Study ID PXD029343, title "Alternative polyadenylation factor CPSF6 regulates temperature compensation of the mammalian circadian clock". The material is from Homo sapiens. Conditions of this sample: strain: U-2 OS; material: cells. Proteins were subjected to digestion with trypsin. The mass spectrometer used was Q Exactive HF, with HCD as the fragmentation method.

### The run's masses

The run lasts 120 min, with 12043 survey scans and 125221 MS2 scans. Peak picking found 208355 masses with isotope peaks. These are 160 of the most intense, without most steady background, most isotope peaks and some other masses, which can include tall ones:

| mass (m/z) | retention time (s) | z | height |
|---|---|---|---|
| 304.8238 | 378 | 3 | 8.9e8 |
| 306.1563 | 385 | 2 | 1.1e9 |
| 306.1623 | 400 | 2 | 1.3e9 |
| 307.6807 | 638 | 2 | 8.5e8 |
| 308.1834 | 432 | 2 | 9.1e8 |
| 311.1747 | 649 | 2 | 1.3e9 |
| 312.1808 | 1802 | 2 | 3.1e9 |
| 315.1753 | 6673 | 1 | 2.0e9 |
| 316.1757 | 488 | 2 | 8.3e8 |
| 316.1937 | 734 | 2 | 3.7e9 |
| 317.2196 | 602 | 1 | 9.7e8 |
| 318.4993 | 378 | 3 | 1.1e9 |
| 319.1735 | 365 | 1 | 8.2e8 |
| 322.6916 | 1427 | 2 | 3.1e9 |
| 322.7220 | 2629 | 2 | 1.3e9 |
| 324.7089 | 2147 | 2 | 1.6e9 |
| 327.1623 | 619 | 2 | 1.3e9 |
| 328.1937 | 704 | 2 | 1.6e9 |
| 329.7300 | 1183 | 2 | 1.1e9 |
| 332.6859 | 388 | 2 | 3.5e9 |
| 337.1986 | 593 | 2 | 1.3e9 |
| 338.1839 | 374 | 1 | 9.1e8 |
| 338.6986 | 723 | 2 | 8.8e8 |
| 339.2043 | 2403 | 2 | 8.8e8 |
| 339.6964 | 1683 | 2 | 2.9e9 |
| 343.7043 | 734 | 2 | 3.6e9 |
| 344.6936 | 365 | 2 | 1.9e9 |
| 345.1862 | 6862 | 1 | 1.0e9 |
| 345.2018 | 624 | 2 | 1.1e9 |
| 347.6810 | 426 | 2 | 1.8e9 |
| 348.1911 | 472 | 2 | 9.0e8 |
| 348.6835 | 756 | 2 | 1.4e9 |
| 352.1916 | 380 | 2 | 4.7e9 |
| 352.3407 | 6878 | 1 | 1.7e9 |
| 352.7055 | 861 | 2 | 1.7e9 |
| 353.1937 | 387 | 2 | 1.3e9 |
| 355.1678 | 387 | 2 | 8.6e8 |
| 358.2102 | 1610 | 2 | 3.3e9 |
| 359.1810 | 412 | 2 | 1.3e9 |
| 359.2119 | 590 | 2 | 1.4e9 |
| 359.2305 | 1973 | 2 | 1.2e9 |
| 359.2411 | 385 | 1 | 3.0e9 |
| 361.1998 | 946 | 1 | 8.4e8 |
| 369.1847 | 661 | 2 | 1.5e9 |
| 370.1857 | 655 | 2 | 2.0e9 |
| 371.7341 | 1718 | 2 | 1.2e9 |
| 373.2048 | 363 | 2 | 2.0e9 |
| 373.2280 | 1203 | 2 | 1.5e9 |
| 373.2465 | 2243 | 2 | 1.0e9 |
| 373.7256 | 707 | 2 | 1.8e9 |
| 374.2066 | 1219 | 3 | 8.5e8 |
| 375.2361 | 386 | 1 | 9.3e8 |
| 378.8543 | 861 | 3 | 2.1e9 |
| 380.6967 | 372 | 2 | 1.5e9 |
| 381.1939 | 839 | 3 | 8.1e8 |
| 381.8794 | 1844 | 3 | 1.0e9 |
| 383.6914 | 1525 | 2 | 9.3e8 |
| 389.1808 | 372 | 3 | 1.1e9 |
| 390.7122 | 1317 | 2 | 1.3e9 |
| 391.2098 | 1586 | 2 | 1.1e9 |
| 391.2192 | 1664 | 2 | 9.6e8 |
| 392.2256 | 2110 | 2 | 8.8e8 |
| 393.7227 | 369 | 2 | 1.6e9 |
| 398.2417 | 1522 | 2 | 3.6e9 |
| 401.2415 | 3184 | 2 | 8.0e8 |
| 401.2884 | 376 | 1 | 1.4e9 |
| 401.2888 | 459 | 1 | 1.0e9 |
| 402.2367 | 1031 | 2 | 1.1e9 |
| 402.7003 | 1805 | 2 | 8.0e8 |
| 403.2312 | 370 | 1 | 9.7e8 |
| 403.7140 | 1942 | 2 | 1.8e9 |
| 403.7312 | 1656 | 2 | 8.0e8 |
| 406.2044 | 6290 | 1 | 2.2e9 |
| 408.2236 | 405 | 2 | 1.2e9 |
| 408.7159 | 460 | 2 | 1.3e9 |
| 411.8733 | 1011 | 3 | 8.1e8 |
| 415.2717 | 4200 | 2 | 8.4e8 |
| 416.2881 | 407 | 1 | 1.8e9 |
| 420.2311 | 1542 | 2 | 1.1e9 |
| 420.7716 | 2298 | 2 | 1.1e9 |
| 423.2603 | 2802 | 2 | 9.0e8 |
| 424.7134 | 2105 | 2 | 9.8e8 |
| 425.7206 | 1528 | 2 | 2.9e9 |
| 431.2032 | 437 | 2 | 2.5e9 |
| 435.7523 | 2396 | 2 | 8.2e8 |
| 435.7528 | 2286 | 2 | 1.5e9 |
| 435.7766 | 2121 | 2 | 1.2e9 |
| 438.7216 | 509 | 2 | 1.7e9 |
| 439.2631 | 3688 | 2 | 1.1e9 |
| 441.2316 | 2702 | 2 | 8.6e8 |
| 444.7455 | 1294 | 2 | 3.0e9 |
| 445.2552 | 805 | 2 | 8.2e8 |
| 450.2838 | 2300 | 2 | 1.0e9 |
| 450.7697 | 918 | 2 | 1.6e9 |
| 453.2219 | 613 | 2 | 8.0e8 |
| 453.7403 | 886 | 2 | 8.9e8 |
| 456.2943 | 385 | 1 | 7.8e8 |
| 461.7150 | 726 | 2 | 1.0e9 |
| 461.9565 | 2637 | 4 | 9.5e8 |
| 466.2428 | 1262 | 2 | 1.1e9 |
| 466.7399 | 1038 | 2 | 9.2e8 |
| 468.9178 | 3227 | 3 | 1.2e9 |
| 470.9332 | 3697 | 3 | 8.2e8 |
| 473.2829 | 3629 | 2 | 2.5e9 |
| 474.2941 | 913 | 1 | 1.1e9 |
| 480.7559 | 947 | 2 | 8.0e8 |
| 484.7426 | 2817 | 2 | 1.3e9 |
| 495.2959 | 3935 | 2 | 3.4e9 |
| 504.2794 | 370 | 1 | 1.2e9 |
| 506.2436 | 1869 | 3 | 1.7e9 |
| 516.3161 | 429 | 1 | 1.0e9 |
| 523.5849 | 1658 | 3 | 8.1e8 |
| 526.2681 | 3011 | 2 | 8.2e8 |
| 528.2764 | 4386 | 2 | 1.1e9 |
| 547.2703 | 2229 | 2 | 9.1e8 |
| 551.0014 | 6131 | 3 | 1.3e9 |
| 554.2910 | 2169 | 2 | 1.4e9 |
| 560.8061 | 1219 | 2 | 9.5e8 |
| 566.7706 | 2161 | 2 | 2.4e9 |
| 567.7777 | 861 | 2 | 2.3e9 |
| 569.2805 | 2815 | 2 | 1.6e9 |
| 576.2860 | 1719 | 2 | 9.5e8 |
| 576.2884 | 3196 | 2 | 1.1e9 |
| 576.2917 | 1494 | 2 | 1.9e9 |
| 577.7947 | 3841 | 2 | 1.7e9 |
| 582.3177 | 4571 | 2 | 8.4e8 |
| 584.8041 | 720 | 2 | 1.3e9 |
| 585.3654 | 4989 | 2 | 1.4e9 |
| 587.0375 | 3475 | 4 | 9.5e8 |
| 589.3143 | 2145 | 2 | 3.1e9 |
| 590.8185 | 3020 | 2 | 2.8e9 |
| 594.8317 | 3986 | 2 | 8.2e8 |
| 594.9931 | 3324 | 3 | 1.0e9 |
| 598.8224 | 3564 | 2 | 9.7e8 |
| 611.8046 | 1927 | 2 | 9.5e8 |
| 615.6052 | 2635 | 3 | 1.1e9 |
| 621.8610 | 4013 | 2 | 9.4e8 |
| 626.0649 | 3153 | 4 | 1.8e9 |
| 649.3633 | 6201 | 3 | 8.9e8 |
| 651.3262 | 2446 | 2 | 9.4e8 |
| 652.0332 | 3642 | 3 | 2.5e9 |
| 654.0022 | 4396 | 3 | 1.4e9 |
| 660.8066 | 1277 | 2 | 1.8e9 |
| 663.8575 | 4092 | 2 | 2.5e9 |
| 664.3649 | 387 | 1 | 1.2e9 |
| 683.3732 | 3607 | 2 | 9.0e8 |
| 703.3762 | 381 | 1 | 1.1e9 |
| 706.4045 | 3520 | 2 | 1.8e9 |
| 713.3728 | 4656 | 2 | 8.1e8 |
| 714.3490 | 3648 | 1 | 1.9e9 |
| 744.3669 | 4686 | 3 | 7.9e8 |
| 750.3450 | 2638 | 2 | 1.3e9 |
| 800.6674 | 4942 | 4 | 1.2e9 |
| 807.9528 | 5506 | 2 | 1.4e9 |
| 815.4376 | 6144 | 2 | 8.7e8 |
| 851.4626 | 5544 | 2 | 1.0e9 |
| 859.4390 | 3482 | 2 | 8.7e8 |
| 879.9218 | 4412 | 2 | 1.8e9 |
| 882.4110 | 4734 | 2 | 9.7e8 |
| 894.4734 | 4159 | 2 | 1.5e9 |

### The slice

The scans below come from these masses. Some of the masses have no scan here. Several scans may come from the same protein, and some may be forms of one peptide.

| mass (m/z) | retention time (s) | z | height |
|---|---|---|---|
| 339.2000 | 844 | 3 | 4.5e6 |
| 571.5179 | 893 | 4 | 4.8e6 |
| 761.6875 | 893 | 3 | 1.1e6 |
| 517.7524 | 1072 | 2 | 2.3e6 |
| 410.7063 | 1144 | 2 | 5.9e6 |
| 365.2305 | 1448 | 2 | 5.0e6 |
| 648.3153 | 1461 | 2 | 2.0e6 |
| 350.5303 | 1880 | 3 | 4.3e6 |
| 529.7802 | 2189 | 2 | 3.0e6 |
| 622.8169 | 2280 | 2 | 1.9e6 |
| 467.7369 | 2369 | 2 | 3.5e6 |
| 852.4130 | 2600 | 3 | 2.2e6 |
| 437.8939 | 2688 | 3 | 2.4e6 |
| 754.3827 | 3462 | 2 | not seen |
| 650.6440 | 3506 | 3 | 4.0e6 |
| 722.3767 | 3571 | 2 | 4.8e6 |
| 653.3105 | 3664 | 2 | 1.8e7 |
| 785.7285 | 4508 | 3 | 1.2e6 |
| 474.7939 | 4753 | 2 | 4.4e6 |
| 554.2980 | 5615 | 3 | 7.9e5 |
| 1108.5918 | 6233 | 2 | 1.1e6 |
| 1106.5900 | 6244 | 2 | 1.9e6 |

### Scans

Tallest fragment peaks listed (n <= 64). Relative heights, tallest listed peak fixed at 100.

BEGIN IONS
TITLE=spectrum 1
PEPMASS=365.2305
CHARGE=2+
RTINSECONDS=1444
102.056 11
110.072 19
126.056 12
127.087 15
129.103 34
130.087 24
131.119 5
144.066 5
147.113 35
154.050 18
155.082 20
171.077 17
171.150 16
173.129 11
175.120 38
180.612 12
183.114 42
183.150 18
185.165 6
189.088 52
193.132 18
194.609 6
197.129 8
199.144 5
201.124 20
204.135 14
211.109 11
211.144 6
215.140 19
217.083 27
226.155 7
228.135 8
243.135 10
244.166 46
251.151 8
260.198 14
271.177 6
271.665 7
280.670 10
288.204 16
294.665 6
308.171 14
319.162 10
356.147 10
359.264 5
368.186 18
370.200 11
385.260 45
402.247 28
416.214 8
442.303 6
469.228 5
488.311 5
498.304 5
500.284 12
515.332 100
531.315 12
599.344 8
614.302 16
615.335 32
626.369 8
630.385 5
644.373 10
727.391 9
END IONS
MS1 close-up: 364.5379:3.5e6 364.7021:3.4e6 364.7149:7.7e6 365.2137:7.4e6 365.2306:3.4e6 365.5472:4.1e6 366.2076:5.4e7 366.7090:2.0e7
Fragment matches:
- y1, 147.11
- y2, 204.14
- y3, 319.16
- y5, 531.32
- y6, 630.39
- b2, 199.14
- y1-H2O, 129.10
- y1-NH3, 130.09
- a2, 171.15
Best match: VVLVDGK
Confidence: good

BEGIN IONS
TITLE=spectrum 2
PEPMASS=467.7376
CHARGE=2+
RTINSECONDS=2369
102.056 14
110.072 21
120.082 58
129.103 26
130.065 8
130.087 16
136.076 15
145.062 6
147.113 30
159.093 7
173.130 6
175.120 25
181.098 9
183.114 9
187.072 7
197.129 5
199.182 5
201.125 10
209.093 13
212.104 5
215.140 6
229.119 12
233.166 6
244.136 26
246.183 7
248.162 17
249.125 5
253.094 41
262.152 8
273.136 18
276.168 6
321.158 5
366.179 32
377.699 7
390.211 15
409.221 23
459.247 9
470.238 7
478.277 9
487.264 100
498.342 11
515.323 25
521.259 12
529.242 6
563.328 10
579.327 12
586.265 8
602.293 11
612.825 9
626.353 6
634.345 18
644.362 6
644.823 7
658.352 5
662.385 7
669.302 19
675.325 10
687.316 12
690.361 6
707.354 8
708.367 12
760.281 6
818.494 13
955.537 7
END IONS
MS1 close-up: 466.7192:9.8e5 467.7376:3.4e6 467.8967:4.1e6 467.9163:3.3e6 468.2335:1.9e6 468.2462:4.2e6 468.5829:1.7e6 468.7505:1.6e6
Fragment matches:
- y1, 147.11
- y2, 248.16
- y5, 521.26
- y6, 634.35
- b6, 687.32
- y1-H2O, 129.10
- y1-NH3, 130.09
- b6-H2O, 669.30
- a2, 273.14
- imm. W, 159.09
Best match: NWLSADTK
Confidence: fair
Other possibilities: EPEGIFSR - speculative
Looks chimeric with: DHLYGTLDPNTR/3 at m/z 467.90, with y1 175.12, b2 253.09, y2 276.17, b3 366.18, y3 390.21, y4 487.26, b4 529.24, b5 586.27, y5 602.29

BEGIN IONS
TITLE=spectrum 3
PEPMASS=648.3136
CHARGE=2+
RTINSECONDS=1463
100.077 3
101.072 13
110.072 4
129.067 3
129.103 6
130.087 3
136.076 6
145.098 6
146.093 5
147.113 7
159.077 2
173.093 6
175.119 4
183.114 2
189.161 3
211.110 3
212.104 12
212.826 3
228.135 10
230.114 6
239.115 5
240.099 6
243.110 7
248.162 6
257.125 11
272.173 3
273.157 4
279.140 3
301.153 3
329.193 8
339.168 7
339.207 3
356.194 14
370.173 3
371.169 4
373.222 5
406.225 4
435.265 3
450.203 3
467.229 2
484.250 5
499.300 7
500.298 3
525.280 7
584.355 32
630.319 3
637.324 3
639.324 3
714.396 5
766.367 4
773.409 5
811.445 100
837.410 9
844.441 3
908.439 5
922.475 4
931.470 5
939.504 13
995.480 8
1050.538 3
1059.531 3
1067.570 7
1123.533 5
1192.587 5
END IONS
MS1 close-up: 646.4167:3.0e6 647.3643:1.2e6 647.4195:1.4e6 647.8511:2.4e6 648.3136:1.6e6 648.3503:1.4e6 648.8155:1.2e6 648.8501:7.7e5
Fragment matches:
- y1, 147.11
- y2, 248.16
- y5, 637.32
- y6, 766.37
- y7, 837.41
- y8, 908.44
- y9, 995.48
- y11, 1123.53
- b2, 173.09
- b3, 230.11
- b4, 301.15
- y1-H2O, 129.10
- y1-NH3, 130.09
- y7-CH4SO, 773.41
- y8-CH4SO, 844.44
- y9-CH4SO, 931.47
- y11-CH4SO, 1059.53
- b3-H2O, 212.10
- b5-H2O, 370.17
- a2, 145.10
- a4, 273.16
Best match: ATGASAAEM(ox)IETK
Confidence: firm
Looks chimeric with: LNQQPSQGLGPR/2 at m/z 647.85, with y1 175.12, b2 228.14, y2 272.17, y3 329.19, b3 356.19, b4 484.25, y5 499.30, y7 714.40, y8 811.45, y9 939.50, y10 1067.57

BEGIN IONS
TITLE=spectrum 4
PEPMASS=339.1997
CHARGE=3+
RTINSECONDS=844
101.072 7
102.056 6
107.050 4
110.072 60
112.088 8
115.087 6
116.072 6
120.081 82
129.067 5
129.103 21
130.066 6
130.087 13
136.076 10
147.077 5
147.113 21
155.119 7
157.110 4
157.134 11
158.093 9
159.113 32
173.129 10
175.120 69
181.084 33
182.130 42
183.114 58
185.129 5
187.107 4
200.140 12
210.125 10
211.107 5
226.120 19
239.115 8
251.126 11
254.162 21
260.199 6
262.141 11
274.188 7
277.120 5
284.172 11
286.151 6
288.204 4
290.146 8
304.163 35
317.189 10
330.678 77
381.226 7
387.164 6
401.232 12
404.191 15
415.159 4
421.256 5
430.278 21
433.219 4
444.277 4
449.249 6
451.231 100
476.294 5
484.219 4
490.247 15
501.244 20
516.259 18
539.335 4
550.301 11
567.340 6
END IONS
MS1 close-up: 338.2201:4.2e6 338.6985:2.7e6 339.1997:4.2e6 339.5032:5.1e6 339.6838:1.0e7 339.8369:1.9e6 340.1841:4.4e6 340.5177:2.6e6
Fragment matches:
- y1, 175.12
- y3, 317.19
- y4, 430.28
- y5, 567.34
- y5++, 284.17
- b2, 239.12
- b4, 449.25
- y1-H2O, 157.11
- y1-NH3, 158.09
- y5-NH3, 550.30
- a4, 421.26
- imm. H, 110.07
- imm. R-NH3, 112.09
Best match: HTPLHLAAR
Confidence: firm
Looks chimeric with: RPFDPNDR/3 at m/z 339.50, with b2 254.16, y2 290.15, b3 401.23, y3 404.19, y4 501.24, b4 516.26

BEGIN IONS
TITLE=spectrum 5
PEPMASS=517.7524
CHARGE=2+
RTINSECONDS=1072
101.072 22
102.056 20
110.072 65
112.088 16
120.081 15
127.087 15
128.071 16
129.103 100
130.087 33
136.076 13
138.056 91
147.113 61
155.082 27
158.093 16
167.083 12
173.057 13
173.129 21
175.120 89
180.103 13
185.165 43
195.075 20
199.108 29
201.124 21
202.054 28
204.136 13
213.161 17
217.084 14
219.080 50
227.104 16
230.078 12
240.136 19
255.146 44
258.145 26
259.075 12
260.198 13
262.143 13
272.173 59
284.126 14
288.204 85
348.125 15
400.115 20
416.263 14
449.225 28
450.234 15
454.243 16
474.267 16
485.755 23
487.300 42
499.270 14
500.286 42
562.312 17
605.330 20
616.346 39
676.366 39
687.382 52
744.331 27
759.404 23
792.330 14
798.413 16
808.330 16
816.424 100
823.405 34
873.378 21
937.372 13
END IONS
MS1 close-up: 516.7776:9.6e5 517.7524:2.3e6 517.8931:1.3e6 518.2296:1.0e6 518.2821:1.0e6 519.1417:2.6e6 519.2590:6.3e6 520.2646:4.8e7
Fragment matches:
- y1, 175.12
- y2, 288.20
- y4, 416.26
- y5, 487.30
- y6, 616.35
- y7, 687.38
- y8, 816.42
- b2, 219.08
- b3, 348.13
- y1-NH3, 158.09
- y8-H2O, 798.41
- b2-CH4SO, 155.08
- b3-CH4SO, 284.13
- prec-CH4SO++, 485.76
- imm. E, 102.06
- imm. R-NH3, 112.09
Best match: AM(ox)EAEAAGLR
Confidence: firm

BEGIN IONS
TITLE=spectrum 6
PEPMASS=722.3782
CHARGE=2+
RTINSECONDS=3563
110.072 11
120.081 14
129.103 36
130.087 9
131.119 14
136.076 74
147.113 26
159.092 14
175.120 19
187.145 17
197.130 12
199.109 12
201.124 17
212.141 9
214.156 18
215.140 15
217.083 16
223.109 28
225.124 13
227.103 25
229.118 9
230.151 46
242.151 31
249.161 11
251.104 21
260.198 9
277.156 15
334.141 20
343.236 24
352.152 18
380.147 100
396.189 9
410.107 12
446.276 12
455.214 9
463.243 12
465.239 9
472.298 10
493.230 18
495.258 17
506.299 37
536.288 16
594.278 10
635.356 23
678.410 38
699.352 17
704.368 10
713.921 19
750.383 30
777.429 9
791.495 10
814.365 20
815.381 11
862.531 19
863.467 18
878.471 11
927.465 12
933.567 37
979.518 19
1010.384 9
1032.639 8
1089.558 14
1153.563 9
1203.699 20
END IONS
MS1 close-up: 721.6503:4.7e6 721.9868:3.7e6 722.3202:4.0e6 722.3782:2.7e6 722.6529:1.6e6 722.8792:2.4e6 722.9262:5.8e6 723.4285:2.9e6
Fragment matches:
- y1, 147.11
- y7, 777.43
- y8, 878.47
- y9, 979.52
- b2, 251.10
- b3, 352.15
- b4, 465.24
- y1-H2O, 129.10
- y1-NH3, 130.09
- b3-H2O, 334.14
- a2, 223.11
- imm. Y, 136.08
Best match: SYTLTTGM(ox)DLVVK
Confidence: firm

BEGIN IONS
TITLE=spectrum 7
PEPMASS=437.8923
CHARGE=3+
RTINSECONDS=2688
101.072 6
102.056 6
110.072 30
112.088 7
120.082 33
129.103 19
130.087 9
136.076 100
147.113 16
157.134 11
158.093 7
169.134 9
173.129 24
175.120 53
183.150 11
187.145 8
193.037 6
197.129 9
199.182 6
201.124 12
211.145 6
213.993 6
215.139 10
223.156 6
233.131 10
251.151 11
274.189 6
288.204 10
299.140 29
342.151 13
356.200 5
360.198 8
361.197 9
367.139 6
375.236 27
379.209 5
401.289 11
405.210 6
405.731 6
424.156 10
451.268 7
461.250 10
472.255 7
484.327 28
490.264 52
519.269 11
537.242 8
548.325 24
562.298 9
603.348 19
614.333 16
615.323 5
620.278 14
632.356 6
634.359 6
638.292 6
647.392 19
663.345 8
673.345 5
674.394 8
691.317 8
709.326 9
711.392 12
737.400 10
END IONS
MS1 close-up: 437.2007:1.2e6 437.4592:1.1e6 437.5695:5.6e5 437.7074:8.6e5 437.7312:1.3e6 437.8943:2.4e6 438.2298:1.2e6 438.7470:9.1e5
Fragment matches:
- y1, 175.12
- y2, 274.19
- y3, 375.24
- y4, 490.26
- y5, 603.35
- b3, 367.14
- b4, 424.16
- b5, 537.24
- b6, 638.29
- b7, 709.33
- y1-NH3, 158.09
- y4-H2O, 472.26
- b6-H2O, 620.28
- b7-H2O, 691.32
- imm. H, 110.07
- imm. R-NH3, 112.09
Best match: DNHGLTALDTVR
Confidence: good

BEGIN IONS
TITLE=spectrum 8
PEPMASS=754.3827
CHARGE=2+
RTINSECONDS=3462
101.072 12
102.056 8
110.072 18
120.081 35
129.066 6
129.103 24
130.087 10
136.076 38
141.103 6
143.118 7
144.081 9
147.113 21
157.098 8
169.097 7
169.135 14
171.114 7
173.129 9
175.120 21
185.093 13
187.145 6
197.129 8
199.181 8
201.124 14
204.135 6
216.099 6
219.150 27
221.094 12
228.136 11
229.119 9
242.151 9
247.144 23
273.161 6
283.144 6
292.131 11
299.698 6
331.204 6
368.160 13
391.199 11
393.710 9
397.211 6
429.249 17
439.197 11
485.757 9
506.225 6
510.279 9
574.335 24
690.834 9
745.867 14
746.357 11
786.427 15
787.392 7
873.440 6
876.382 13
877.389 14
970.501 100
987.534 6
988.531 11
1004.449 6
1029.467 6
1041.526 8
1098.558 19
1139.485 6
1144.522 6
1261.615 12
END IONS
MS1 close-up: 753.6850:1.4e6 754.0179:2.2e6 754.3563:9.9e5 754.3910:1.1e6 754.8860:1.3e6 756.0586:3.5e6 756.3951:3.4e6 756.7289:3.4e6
Fragment matches:
- y1, 175.12
- y6, 574.34
- y8++, 393.71
- y9, 873.44
- y10, 970.50
- y10++, 485.76
- y11, 1041.53
- y12, 1098.56
- y13, 1261.62
- b2, 247.14
- y4-NH3, 429.25
- a2, 219.15
- prec-NH3++, 745.87
- int GA-CO, 101.07
- int GA, 129.07
- int AP-CO, 141.10
- int LG-CO, 143.12
- int PS-CO, 157.10
- int AP, 169.10
- int LG, 171.11
- int PS, 185.09
- int YG, 221.09
- int GAL, 242.15
- int YGA, 292.13
- int FYG, 368.16
- int FYGA, 439.20
- imm. F, 120.08
- imm. Y, 136.08
Best match: VFYGAPSPDGALGTR
Confidence: firm

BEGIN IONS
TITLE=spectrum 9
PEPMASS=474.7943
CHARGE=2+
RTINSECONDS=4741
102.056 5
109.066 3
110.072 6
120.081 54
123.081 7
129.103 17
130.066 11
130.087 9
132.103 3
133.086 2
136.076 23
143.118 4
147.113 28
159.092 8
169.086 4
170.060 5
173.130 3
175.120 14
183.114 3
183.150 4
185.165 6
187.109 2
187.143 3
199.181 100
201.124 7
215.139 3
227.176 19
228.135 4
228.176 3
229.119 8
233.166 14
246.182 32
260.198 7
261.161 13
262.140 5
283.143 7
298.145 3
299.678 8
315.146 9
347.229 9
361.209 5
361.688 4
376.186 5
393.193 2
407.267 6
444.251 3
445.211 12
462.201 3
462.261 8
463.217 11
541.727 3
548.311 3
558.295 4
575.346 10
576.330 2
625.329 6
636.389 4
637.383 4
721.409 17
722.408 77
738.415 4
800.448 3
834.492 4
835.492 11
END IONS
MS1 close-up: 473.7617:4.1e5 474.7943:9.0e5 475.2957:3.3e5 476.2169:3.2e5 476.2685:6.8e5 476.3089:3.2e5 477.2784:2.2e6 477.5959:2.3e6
Fragment matches:
- y1, 147.11
- y2, 260.20
- y3, 347.23
- y4, 462.26
- y5, 575.35
- y6, 722.41
- y7, 835.49
- b2, 227.18
- y1-H2O, 129.10
- y1-NH3, 130.09
- y4-H2O, 444.25
- a2, 199.18
- int SI-CO, 173.13
- int SI-H2O, 183.11
- int SI, 201.12
- int LD, 229.12
- int IF-CO, 233.17
- int IF, 261.16
- int FLD, 376.19
- int FLDS, 463.22
- imm. F, 120.08
Best match: LIFLDSIK
Confidence: firm

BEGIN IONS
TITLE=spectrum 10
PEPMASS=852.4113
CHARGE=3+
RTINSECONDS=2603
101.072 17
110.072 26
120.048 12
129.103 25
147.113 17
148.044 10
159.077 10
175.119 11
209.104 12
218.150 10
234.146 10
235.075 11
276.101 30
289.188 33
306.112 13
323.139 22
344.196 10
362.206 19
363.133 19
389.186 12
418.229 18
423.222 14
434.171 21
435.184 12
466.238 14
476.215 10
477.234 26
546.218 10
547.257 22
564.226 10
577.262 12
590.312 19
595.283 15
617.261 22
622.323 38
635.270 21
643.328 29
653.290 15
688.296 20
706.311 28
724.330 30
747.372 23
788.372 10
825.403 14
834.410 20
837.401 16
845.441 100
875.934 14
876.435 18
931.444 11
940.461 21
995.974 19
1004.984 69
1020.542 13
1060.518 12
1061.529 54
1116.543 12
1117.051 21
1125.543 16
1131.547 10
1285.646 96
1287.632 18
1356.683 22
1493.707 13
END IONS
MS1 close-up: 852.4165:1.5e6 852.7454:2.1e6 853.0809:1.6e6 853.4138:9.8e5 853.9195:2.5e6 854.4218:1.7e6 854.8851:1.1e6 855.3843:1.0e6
Fragment matches:
- y1, 147.11
- y2, 234.15
- y3, 362.21
- y4, 477.23
- y5, 590.31
- y8, 845.44
- y8++, 423.22
- y10, 1060.52
- y11, 1131.55
- y13, 1285.65
- y13++, 643.33
- y14, 1356.68
- y15, 1493.71
- y15++, 747.37
- y17++, 825.40
- y18++, 875.93
- y19++, 940.46
- y20++, 1004.98
- y21++, 1061.53
- y22++, 1125.54
- b2, 159.08
- b3, 306.11
- b4, 434.17
- b5, 547.26
- y1-H2O, 129.10
- y3-H2O, 344.20
- y19-H2O++, 931.44
- y20-H2O++, 995.97
- y22-H2O++, 1116.54
- y22-NH3++, 1117.05
- int HA, 209.10
- int SM(ox), 235.08
- int M(ox)Q, 276.10
- int SM(ox)Q, 363.13
- int M(ox)QL, 389.19
- int SM(ox)QL, 476.22
- imm. Q, 101.07
- imm. H, 110.07
- y18++ M+1, 876.44
Best match: ASM(ox)QLEETGVHAPGASQPSALDQSK
Confidence: firm

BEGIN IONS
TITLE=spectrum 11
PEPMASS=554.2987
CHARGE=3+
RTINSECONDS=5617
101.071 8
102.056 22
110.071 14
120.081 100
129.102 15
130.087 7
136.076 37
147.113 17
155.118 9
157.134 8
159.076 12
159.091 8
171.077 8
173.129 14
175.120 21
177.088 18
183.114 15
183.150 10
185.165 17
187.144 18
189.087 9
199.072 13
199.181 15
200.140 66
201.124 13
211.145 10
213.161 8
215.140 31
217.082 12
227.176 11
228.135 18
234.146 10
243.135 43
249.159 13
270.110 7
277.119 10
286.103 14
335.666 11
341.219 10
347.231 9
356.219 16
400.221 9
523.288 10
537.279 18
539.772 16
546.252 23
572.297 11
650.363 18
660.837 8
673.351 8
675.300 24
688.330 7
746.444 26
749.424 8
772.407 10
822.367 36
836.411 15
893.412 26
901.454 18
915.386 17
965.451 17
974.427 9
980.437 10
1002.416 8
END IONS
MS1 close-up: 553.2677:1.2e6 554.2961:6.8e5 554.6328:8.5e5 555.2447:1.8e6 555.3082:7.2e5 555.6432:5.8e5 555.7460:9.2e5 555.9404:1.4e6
Fragment matches:
- y1, 175.12
- y4, 572.30
- y5, 673.35
- y6, 836.41
- y7, 965.45
- y8++, 539.77
- y10++, 660.84
- b2, 228.14
- b3, 341.22
- y6-CH4SO, 772.41
- y7-CH4SO, 901.45
- a2, 200.14
- int LLE, 356.22
- imm. E, 102.06
- imm. H, 110.07
- imm. Y, 136.08
Best match: NLLELIEYTHM(ox)LR
Confidence: firm

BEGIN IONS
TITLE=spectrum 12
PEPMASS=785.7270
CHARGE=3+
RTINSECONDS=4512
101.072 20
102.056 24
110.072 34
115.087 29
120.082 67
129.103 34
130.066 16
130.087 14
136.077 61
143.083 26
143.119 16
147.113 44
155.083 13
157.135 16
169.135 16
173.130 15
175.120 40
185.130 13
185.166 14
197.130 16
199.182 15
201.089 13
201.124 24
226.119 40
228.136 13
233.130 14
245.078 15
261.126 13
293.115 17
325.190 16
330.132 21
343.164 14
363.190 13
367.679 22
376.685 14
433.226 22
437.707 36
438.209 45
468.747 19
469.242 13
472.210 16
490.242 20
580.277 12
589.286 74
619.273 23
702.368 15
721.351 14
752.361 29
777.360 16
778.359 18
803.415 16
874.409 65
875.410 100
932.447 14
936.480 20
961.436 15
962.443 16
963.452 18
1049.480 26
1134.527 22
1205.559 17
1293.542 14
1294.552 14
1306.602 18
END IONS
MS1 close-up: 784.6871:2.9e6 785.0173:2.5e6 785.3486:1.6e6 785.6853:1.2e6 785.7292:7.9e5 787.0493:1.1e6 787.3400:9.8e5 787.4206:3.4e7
Fragment matches:
- y1, 147.11
- y3, 363.19
- y5, 589.29
- y6, 702.37
- y7, 803.42
- y10, 1134.53
- y11, 1205.56
- y12, 1306.60
- b2, 226.12
- b6, 580.28
- b8, 752.36
- b10, 936.48
- y1-H2O, 129.10
- y1-NH3, 130.09
- y2-NH3++, 130.07
- imm. Q, 101.07
- imm. E, 102.06
Best match: PQPDAATALAITADSETLPESEK
Confidence: firm

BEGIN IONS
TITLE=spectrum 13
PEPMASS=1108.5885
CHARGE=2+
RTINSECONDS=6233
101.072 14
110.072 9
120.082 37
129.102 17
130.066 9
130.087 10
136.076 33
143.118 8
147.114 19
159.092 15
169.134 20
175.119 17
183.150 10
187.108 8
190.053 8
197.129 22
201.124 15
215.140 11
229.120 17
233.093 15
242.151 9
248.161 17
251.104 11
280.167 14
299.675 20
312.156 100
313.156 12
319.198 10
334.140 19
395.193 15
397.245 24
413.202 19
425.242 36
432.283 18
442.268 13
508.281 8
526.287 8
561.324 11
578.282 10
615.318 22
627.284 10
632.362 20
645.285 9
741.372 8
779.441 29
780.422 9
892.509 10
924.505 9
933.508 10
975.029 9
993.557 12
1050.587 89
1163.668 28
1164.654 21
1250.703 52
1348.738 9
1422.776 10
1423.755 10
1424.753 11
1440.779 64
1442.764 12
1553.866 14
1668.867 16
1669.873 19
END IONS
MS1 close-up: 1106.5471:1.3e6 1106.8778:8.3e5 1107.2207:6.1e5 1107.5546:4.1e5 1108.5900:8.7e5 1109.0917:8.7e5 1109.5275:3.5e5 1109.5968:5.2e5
Fragment matches:
- y1, 147.11
- y2, 248.16
- y3, 319.20
- y4, 432.28
- y5, 561.32
- y6, 632.36
- y7, 779.44
- y8, 892.51
- y9, 993.56
- y10, 1050.59
- y11, 1163.67
- y12, 1250.70
- y13, 1440.78
- y14, 1553.87
- y15, 1668.87
- b2, 251.10
- y1-H2O, 129.10
- y1-NH3, 130.09
- y13-H2O, 1422.78
- y13-NH3, 1423.76
- y17-NH3++, 924.51
- y18-NH3++, 975.03
- b2-H2O, 233.09
- b3-H2O, 334.14
- b6-H2O, 645.29
- int PV-CO, 169.13
- int PV, 197.13
- int SI, 201.12
- int TI, 215.14
- int DI, 229.12
- int PVD, 312.16
- int TPVD, 413.20
- int PVDI, 425.24
- int PVDIW(kyn), 615.32
- imm. F, 120.08
- imm. Y, 136.08
- imm. W, 159.09
- y13-NH3 M+1, 1424.75
- y15 M+1, 1669.87
Best match: YSTPVDIW(kyn)SIGTIFAELATK
Confidence: good

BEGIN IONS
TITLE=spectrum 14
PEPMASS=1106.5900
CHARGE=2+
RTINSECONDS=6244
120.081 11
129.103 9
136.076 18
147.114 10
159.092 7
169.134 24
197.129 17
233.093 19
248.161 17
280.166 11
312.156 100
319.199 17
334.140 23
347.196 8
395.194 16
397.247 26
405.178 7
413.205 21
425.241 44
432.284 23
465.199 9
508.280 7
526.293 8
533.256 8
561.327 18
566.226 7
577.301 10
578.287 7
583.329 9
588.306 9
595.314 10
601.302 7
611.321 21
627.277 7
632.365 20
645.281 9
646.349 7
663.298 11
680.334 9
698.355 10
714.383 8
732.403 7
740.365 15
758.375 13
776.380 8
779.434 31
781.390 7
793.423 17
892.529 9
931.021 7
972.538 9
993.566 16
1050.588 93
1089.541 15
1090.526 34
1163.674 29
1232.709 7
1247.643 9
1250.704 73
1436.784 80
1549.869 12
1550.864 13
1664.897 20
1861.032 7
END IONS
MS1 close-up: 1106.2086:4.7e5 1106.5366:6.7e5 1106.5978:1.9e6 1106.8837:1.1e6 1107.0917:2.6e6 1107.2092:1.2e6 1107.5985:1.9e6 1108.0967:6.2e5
Against scan 13, the neutral mass is about 4.00 Da lighter. Shared peaks include that scan's y4, y5, y6, y7, y9, y10, y11 and y12. Moved by the same mass: scan 13's y13 to 1436.78, y14 to 1549.87, y15 to 1664.90.
Fragment matches:
- y1, 147.11
- y2, 248.16
- y3, 319.20
- y4, 432.28
- y5, 561.33
- y6, 632.37
- y7, 779.43
- y9, 993.57
- y10, 1050.59
- y11, 1163.67
- y12, 1250.70
- y13, 1436.78
- y14, 1549.87
- y15, 1664.90
- y17, 1861.03
- y17++, 931.02
- b6, 663.30
- b7, 776.38
- y1-H2O, 129.10
- y18-H2O++, 972.54
- b2-H2O, 233.09
- b3-H2O, 334.14
- b7-H2O, 758.38
- int PV-CO, 169.13
- int PV, 197.13
- int PVD, 312.16
- int TPVD, 413.21
- int PVDI, 425.24
- int PVDIW, 611.32
- int PVDIWS, 698.36
- imm. F, 120.08
- imm. Y, 136.08
- imm. W, 159.09
- y14 M+1, 1550.86
Best match: YSTPVDIWSIGTIFAELATK
Confidence: firm

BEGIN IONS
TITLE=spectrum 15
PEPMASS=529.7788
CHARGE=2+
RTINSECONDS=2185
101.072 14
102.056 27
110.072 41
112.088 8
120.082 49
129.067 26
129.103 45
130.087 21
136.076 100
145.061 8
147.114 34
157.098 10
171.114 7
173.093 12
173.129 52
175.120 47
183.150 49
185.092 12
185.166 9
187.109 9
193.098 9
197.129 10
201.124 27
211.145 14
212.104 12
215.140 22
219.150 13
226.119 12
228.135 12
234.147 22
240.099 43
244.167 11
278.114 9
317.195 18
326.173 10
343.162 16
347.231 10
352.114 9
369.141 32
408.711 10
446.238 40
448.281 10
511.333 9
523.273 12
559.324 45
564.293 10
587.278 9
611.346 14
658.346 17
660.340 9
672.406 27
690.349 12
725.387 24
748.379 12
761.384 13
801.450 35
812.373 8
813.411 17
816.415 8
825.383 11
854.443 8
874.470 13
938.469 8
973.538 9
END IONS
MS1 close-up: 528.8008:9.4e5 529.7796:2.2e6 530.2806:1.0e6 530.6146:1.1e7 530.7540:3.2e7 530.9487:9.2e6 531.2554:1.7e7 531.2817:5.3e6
Fragment matches:
- y1, 175.12
- y3, 317.20
- y4, 446.24
- y5, 559.32
- y6, 672.41
- y7, 801.45
- b2-H2O, 240.10
- b3-H2O, 369.14
- a1, 102.06
- imm. Q, 101.07
- imm. R-NH3, 112.09
Best match: EQELLEAAR
Confidence: firm
Looks chimeric with: DGYNYTLSK/2 at m/z 530.75, with y1 147.11, y2 234.15, y3 347.23, y4 448.28, y5 611.35, y6 725.39

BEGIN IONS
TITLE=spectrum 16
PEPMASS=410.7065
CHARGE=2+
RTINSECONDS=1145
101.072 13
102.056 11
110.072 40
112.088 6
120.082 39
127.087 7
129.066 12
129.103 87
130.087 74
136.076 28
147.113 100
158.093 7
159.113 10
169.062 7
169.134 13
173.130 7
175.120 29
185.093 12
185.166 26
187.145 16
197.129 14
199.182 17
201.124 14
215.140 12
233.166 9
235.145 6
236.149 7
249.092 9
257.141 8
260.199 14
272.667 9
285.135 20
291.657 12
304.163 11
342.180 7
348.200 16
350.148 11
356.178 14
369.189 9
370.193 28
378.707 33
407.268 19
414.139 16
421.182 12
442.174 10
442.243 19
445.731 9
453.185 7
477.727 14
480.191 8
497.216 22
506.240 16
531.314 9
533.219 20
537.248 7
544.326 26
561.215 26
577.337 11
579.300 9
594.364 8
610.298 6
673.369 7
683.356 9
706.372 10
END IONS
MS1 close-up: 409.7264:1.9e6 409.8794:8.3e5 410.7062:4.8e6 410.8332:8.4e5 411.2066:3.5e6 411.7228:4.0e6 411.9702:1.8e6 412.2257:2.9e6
Fragment matches:
- y1, 147.11
- y2, 260.20
- b5, 561.22
- y1-H2O, 129.10
- y1-NH3, 130.09
- a1, 101.07
- a5, 533.22
- imm. E, 102.06
Best match: QEESSLK
Confidence: tentative
Other possibilities: QSSEEIK - speculative

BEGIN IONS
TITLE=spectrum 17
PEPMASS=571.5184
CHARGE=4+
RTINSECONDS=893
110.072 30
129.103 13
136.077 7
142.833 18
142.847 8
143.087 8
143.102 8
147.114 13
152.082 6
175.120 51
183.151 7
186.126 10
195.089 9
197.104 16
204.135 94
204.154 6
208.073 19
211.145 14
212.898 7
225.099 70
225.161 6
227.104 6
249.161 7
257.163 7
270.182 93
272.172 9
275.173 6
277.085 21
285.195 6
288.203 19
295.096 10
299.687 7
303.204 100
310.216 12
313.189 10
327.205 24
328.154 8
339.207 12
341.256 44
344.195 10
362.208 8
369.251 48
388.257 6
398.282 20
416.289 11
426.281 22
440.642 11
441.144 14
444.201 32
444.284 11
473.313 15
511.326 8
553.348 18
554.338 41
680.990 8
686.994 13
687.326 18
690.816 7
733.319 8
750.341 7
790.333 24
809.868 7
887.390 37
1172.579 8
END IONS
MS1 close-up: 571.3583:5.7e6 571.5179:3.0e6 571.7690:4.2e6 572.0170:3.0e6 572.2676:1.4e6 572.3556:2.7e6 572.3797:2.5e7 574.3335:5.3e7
Fragment matches:
- y1, 175.12
- y7, 733.32
- y8, 790.33
- y9, 887.39
- y9++, 444.20
- y14++, 690.82
- y16++, 809.87
- y20+++, 686.99
- b2, 225.10
- y15-H2O++, 750.34
- a2, 197.10
- int PET, 328.15
- imm. H, 110.07
- y20+++ M+1, 687.33
Best match: SHPETLTHTASPHPGGAEEGDR
Confidence: good

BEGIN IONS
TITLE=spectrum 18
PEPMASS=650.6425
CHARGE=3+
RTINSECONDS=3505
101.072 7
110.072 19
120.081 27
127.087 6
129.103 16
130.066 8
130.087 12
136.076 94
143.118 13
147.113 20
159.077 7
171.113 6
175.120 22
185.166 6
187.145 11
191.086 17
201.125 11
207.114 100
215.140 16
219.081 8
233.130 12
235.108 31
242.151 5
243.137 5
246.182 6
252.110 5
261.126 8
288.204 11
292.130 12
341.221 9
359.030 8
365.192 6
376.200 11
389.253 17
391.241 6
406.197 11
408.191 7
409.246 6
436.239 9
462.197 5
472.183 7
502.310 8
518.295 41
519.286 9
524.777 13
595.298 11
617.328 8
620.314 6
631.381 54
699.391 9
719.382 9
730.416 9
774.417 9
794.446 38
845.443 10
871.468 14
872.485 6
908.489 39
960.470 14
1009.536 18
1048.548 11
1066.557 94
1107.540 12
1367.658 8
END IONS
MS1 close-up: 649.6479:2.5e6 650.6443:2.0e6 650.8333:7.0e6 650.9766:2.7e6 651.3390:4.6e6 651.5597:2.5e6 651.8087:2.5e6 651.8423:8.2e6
Fragment matches:
- y1, 147.11
- y5, 617.33
- y6, 730.42
- y7, 845.44
- y8, 960.47
- y9, 1107.54
- y11, 1367.66
- b2, 219.08
- y1-H2O, 129.10
- y1-NH3, 130.09
- a2, 191.09
- imm. Q, 101.07
- imm. H, 110.07
- imm. F, 120.08
- imm. Y, 136.08
Best match: M(ox)ALNHPYFN(deam)DLDNQIK
Confidence: firm

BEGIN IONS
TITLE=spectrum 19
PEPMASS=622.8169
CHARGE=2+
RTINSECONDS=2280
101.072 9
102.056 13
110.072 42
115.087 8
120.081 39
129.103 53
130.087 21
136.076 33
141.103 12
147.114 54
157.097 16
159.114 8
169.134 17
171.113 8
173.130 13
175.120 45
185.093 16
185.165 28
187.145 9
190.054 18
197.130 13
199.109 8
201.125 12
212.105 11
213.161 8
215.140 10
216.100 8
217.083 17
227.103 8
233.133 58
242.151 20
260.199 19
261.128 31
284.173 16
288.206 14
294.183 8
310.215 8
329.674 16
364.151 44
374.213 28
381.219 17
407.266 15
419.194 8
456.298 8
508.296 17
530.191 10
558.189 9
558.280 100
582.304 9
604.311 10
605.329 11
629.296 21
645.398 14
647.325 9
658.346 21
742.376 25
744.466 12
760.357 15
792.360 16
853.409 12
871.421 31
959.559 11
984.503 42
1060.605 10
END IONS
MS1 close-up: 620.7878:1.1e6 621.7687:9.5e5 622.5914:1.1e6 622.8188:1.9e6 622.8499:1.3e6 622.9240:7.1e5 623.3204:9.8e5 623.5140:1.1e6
Fragment matches:
- y1, 147.11
- y2, 284.17
- y5, 629.30
- y6, 742.38
- y7, 871.42
- y8, 984.50
- b2, 261.13
- b3, 374.21
- y1-H2O, 129.10
- y1-NH3, 130.09
- y7-H2O, 853.41
- b2-CH4SO, 197.13
- b3-CH4SO, 310.22
- a2, 233.13
- imm. E, 102.06
- imm. H, 110.07
Best match: M(ox)LLELSEEHK
Confidence: firm

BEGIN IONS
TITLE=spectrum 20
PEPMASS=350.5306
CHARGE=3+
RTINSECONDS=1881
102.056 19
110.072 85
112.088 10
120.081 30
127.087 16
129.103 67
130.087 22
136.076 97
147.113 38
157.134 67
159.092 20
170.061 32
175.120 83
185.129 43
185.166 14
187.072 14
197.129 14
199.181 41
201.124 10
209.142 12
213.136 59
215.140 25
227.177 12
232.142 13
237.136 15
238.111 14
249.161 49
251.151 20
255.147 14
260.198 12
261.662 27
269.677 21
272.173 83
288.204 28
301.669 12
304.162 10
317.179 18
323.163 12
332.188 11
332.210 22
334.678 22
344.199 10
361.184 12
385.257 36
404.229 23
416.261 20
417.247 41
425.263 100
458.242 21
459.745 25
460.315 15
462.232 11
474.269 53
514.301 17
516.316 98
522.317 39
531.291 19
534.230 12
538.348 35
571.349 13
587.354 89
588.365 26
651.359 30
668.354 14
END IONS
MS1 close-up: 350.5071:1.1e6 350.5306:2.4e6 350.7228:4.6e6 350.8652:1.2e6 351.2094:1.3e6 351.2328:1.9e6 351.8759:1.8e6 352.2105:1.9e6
Fragment matches:
- y1, 175.12
- y2, 272.17
- y3, 385.26
- y4, 522.32
- y4++, 261.66
- y5, 651.36
- y7++, 404.23
- y2-NH3, 255.15
- y5-H2O++, 317.18
- y8-H2O++, 459.75
- a2, 215.14
- imm. E, 102.06
- imm. H, 110.07
- imm. R-NH3, 112.09
Best match: IEGVEHLPR
Confidence: firm

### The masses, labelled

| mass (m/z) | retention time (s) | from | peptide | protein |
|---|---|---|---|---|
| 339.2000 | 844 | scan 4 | HTPLHLAAR | ANKS1A (or a close relative) |
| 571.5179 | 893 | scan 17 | SHPETLTHTASPHPGGAEEGDR | ANKS1A |
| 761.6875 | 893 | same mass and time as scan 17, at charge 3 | SHPETLTHTASPHPGGAEEGDR | ANKS1A |
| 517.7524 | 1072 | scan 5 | AM(ox)EAEAAGLR | MYH14 |
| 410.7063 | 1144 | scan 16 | QEESSLK (only a guess) | - |
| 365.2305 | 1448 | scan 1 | VVLVDGK | ANKS1A |
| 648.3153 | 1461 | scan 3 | ATGASAAEM(ox)IETK | ANKS1A |
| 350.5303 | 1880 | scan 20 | IEGVEHLPR | ERCC4 |
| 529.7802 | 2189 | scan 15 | EQELLEAAR | ANKS1A |
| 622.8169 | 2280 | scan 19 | M(ox)LLELSEEHK | COMMD2 |
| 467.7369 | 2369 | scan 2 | NWLSADTK (uncertain) | ANLN, if the peptide is right |
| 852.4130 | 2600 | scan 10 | ASM(ox)QLEETGVHAPGASQPSALDQSK | ANKS1A |
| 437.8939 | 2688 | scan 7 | DNHGLTALDTVR | ANKS1A |
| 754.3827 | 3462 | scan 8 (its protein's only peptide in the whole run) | VFYGAPSPDGALGTR | ADAT3 (rests on one peptide) |
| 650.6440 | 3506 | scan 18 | M(ox)ALNHPYFN(deam)DLDNQIK | CDK1 |
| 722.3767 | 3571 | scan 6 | SYTLTTGM(ox)DLVVK | IFT27 |
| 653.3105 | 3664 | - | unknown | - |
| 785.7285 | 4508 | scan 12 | PQPDAATALAITADSETLPESEK | ERCC4 |
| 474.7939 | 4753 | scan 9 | LIFLDSIK | AKAP9 |
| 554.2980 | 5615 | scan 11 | NLLELIEYTHM(ox)LR | ATP6V0A2 |
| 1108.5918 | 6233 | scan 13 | YSTPVDIW(kyn)SIGTIFAELATK | CDK1 |
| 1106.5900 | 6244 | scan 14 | YSTPVDIWSIGTIFAELATK | CDK1 |

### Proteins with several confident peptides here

- Scans 1, 3, 4, 7, 10, 15 and 17: 7 peptides of Ankyrin repeat and SAM domain-containing protein 1A (ANKS1A, Q92625). These scans cover residues 4-12, 216-224, 277-288, 466-472, 540-564, 579-600 and 1073-1085 of its 1134 residues. 1 of the peptides could also come from a close relative.
- Scans 12 and 20: 2 peptides of DNA repair endonuclease XPF (ERCC4, Q92889). These scans cover residues 78-86 and 821-843 of its 916 residues.
- Scans 13, 14 and 18: 2 peptides of Cyclin-dependent kinase 1 (CDK1, P06493). These scans cover residues 181-200 and 280-295 of its 297 residues.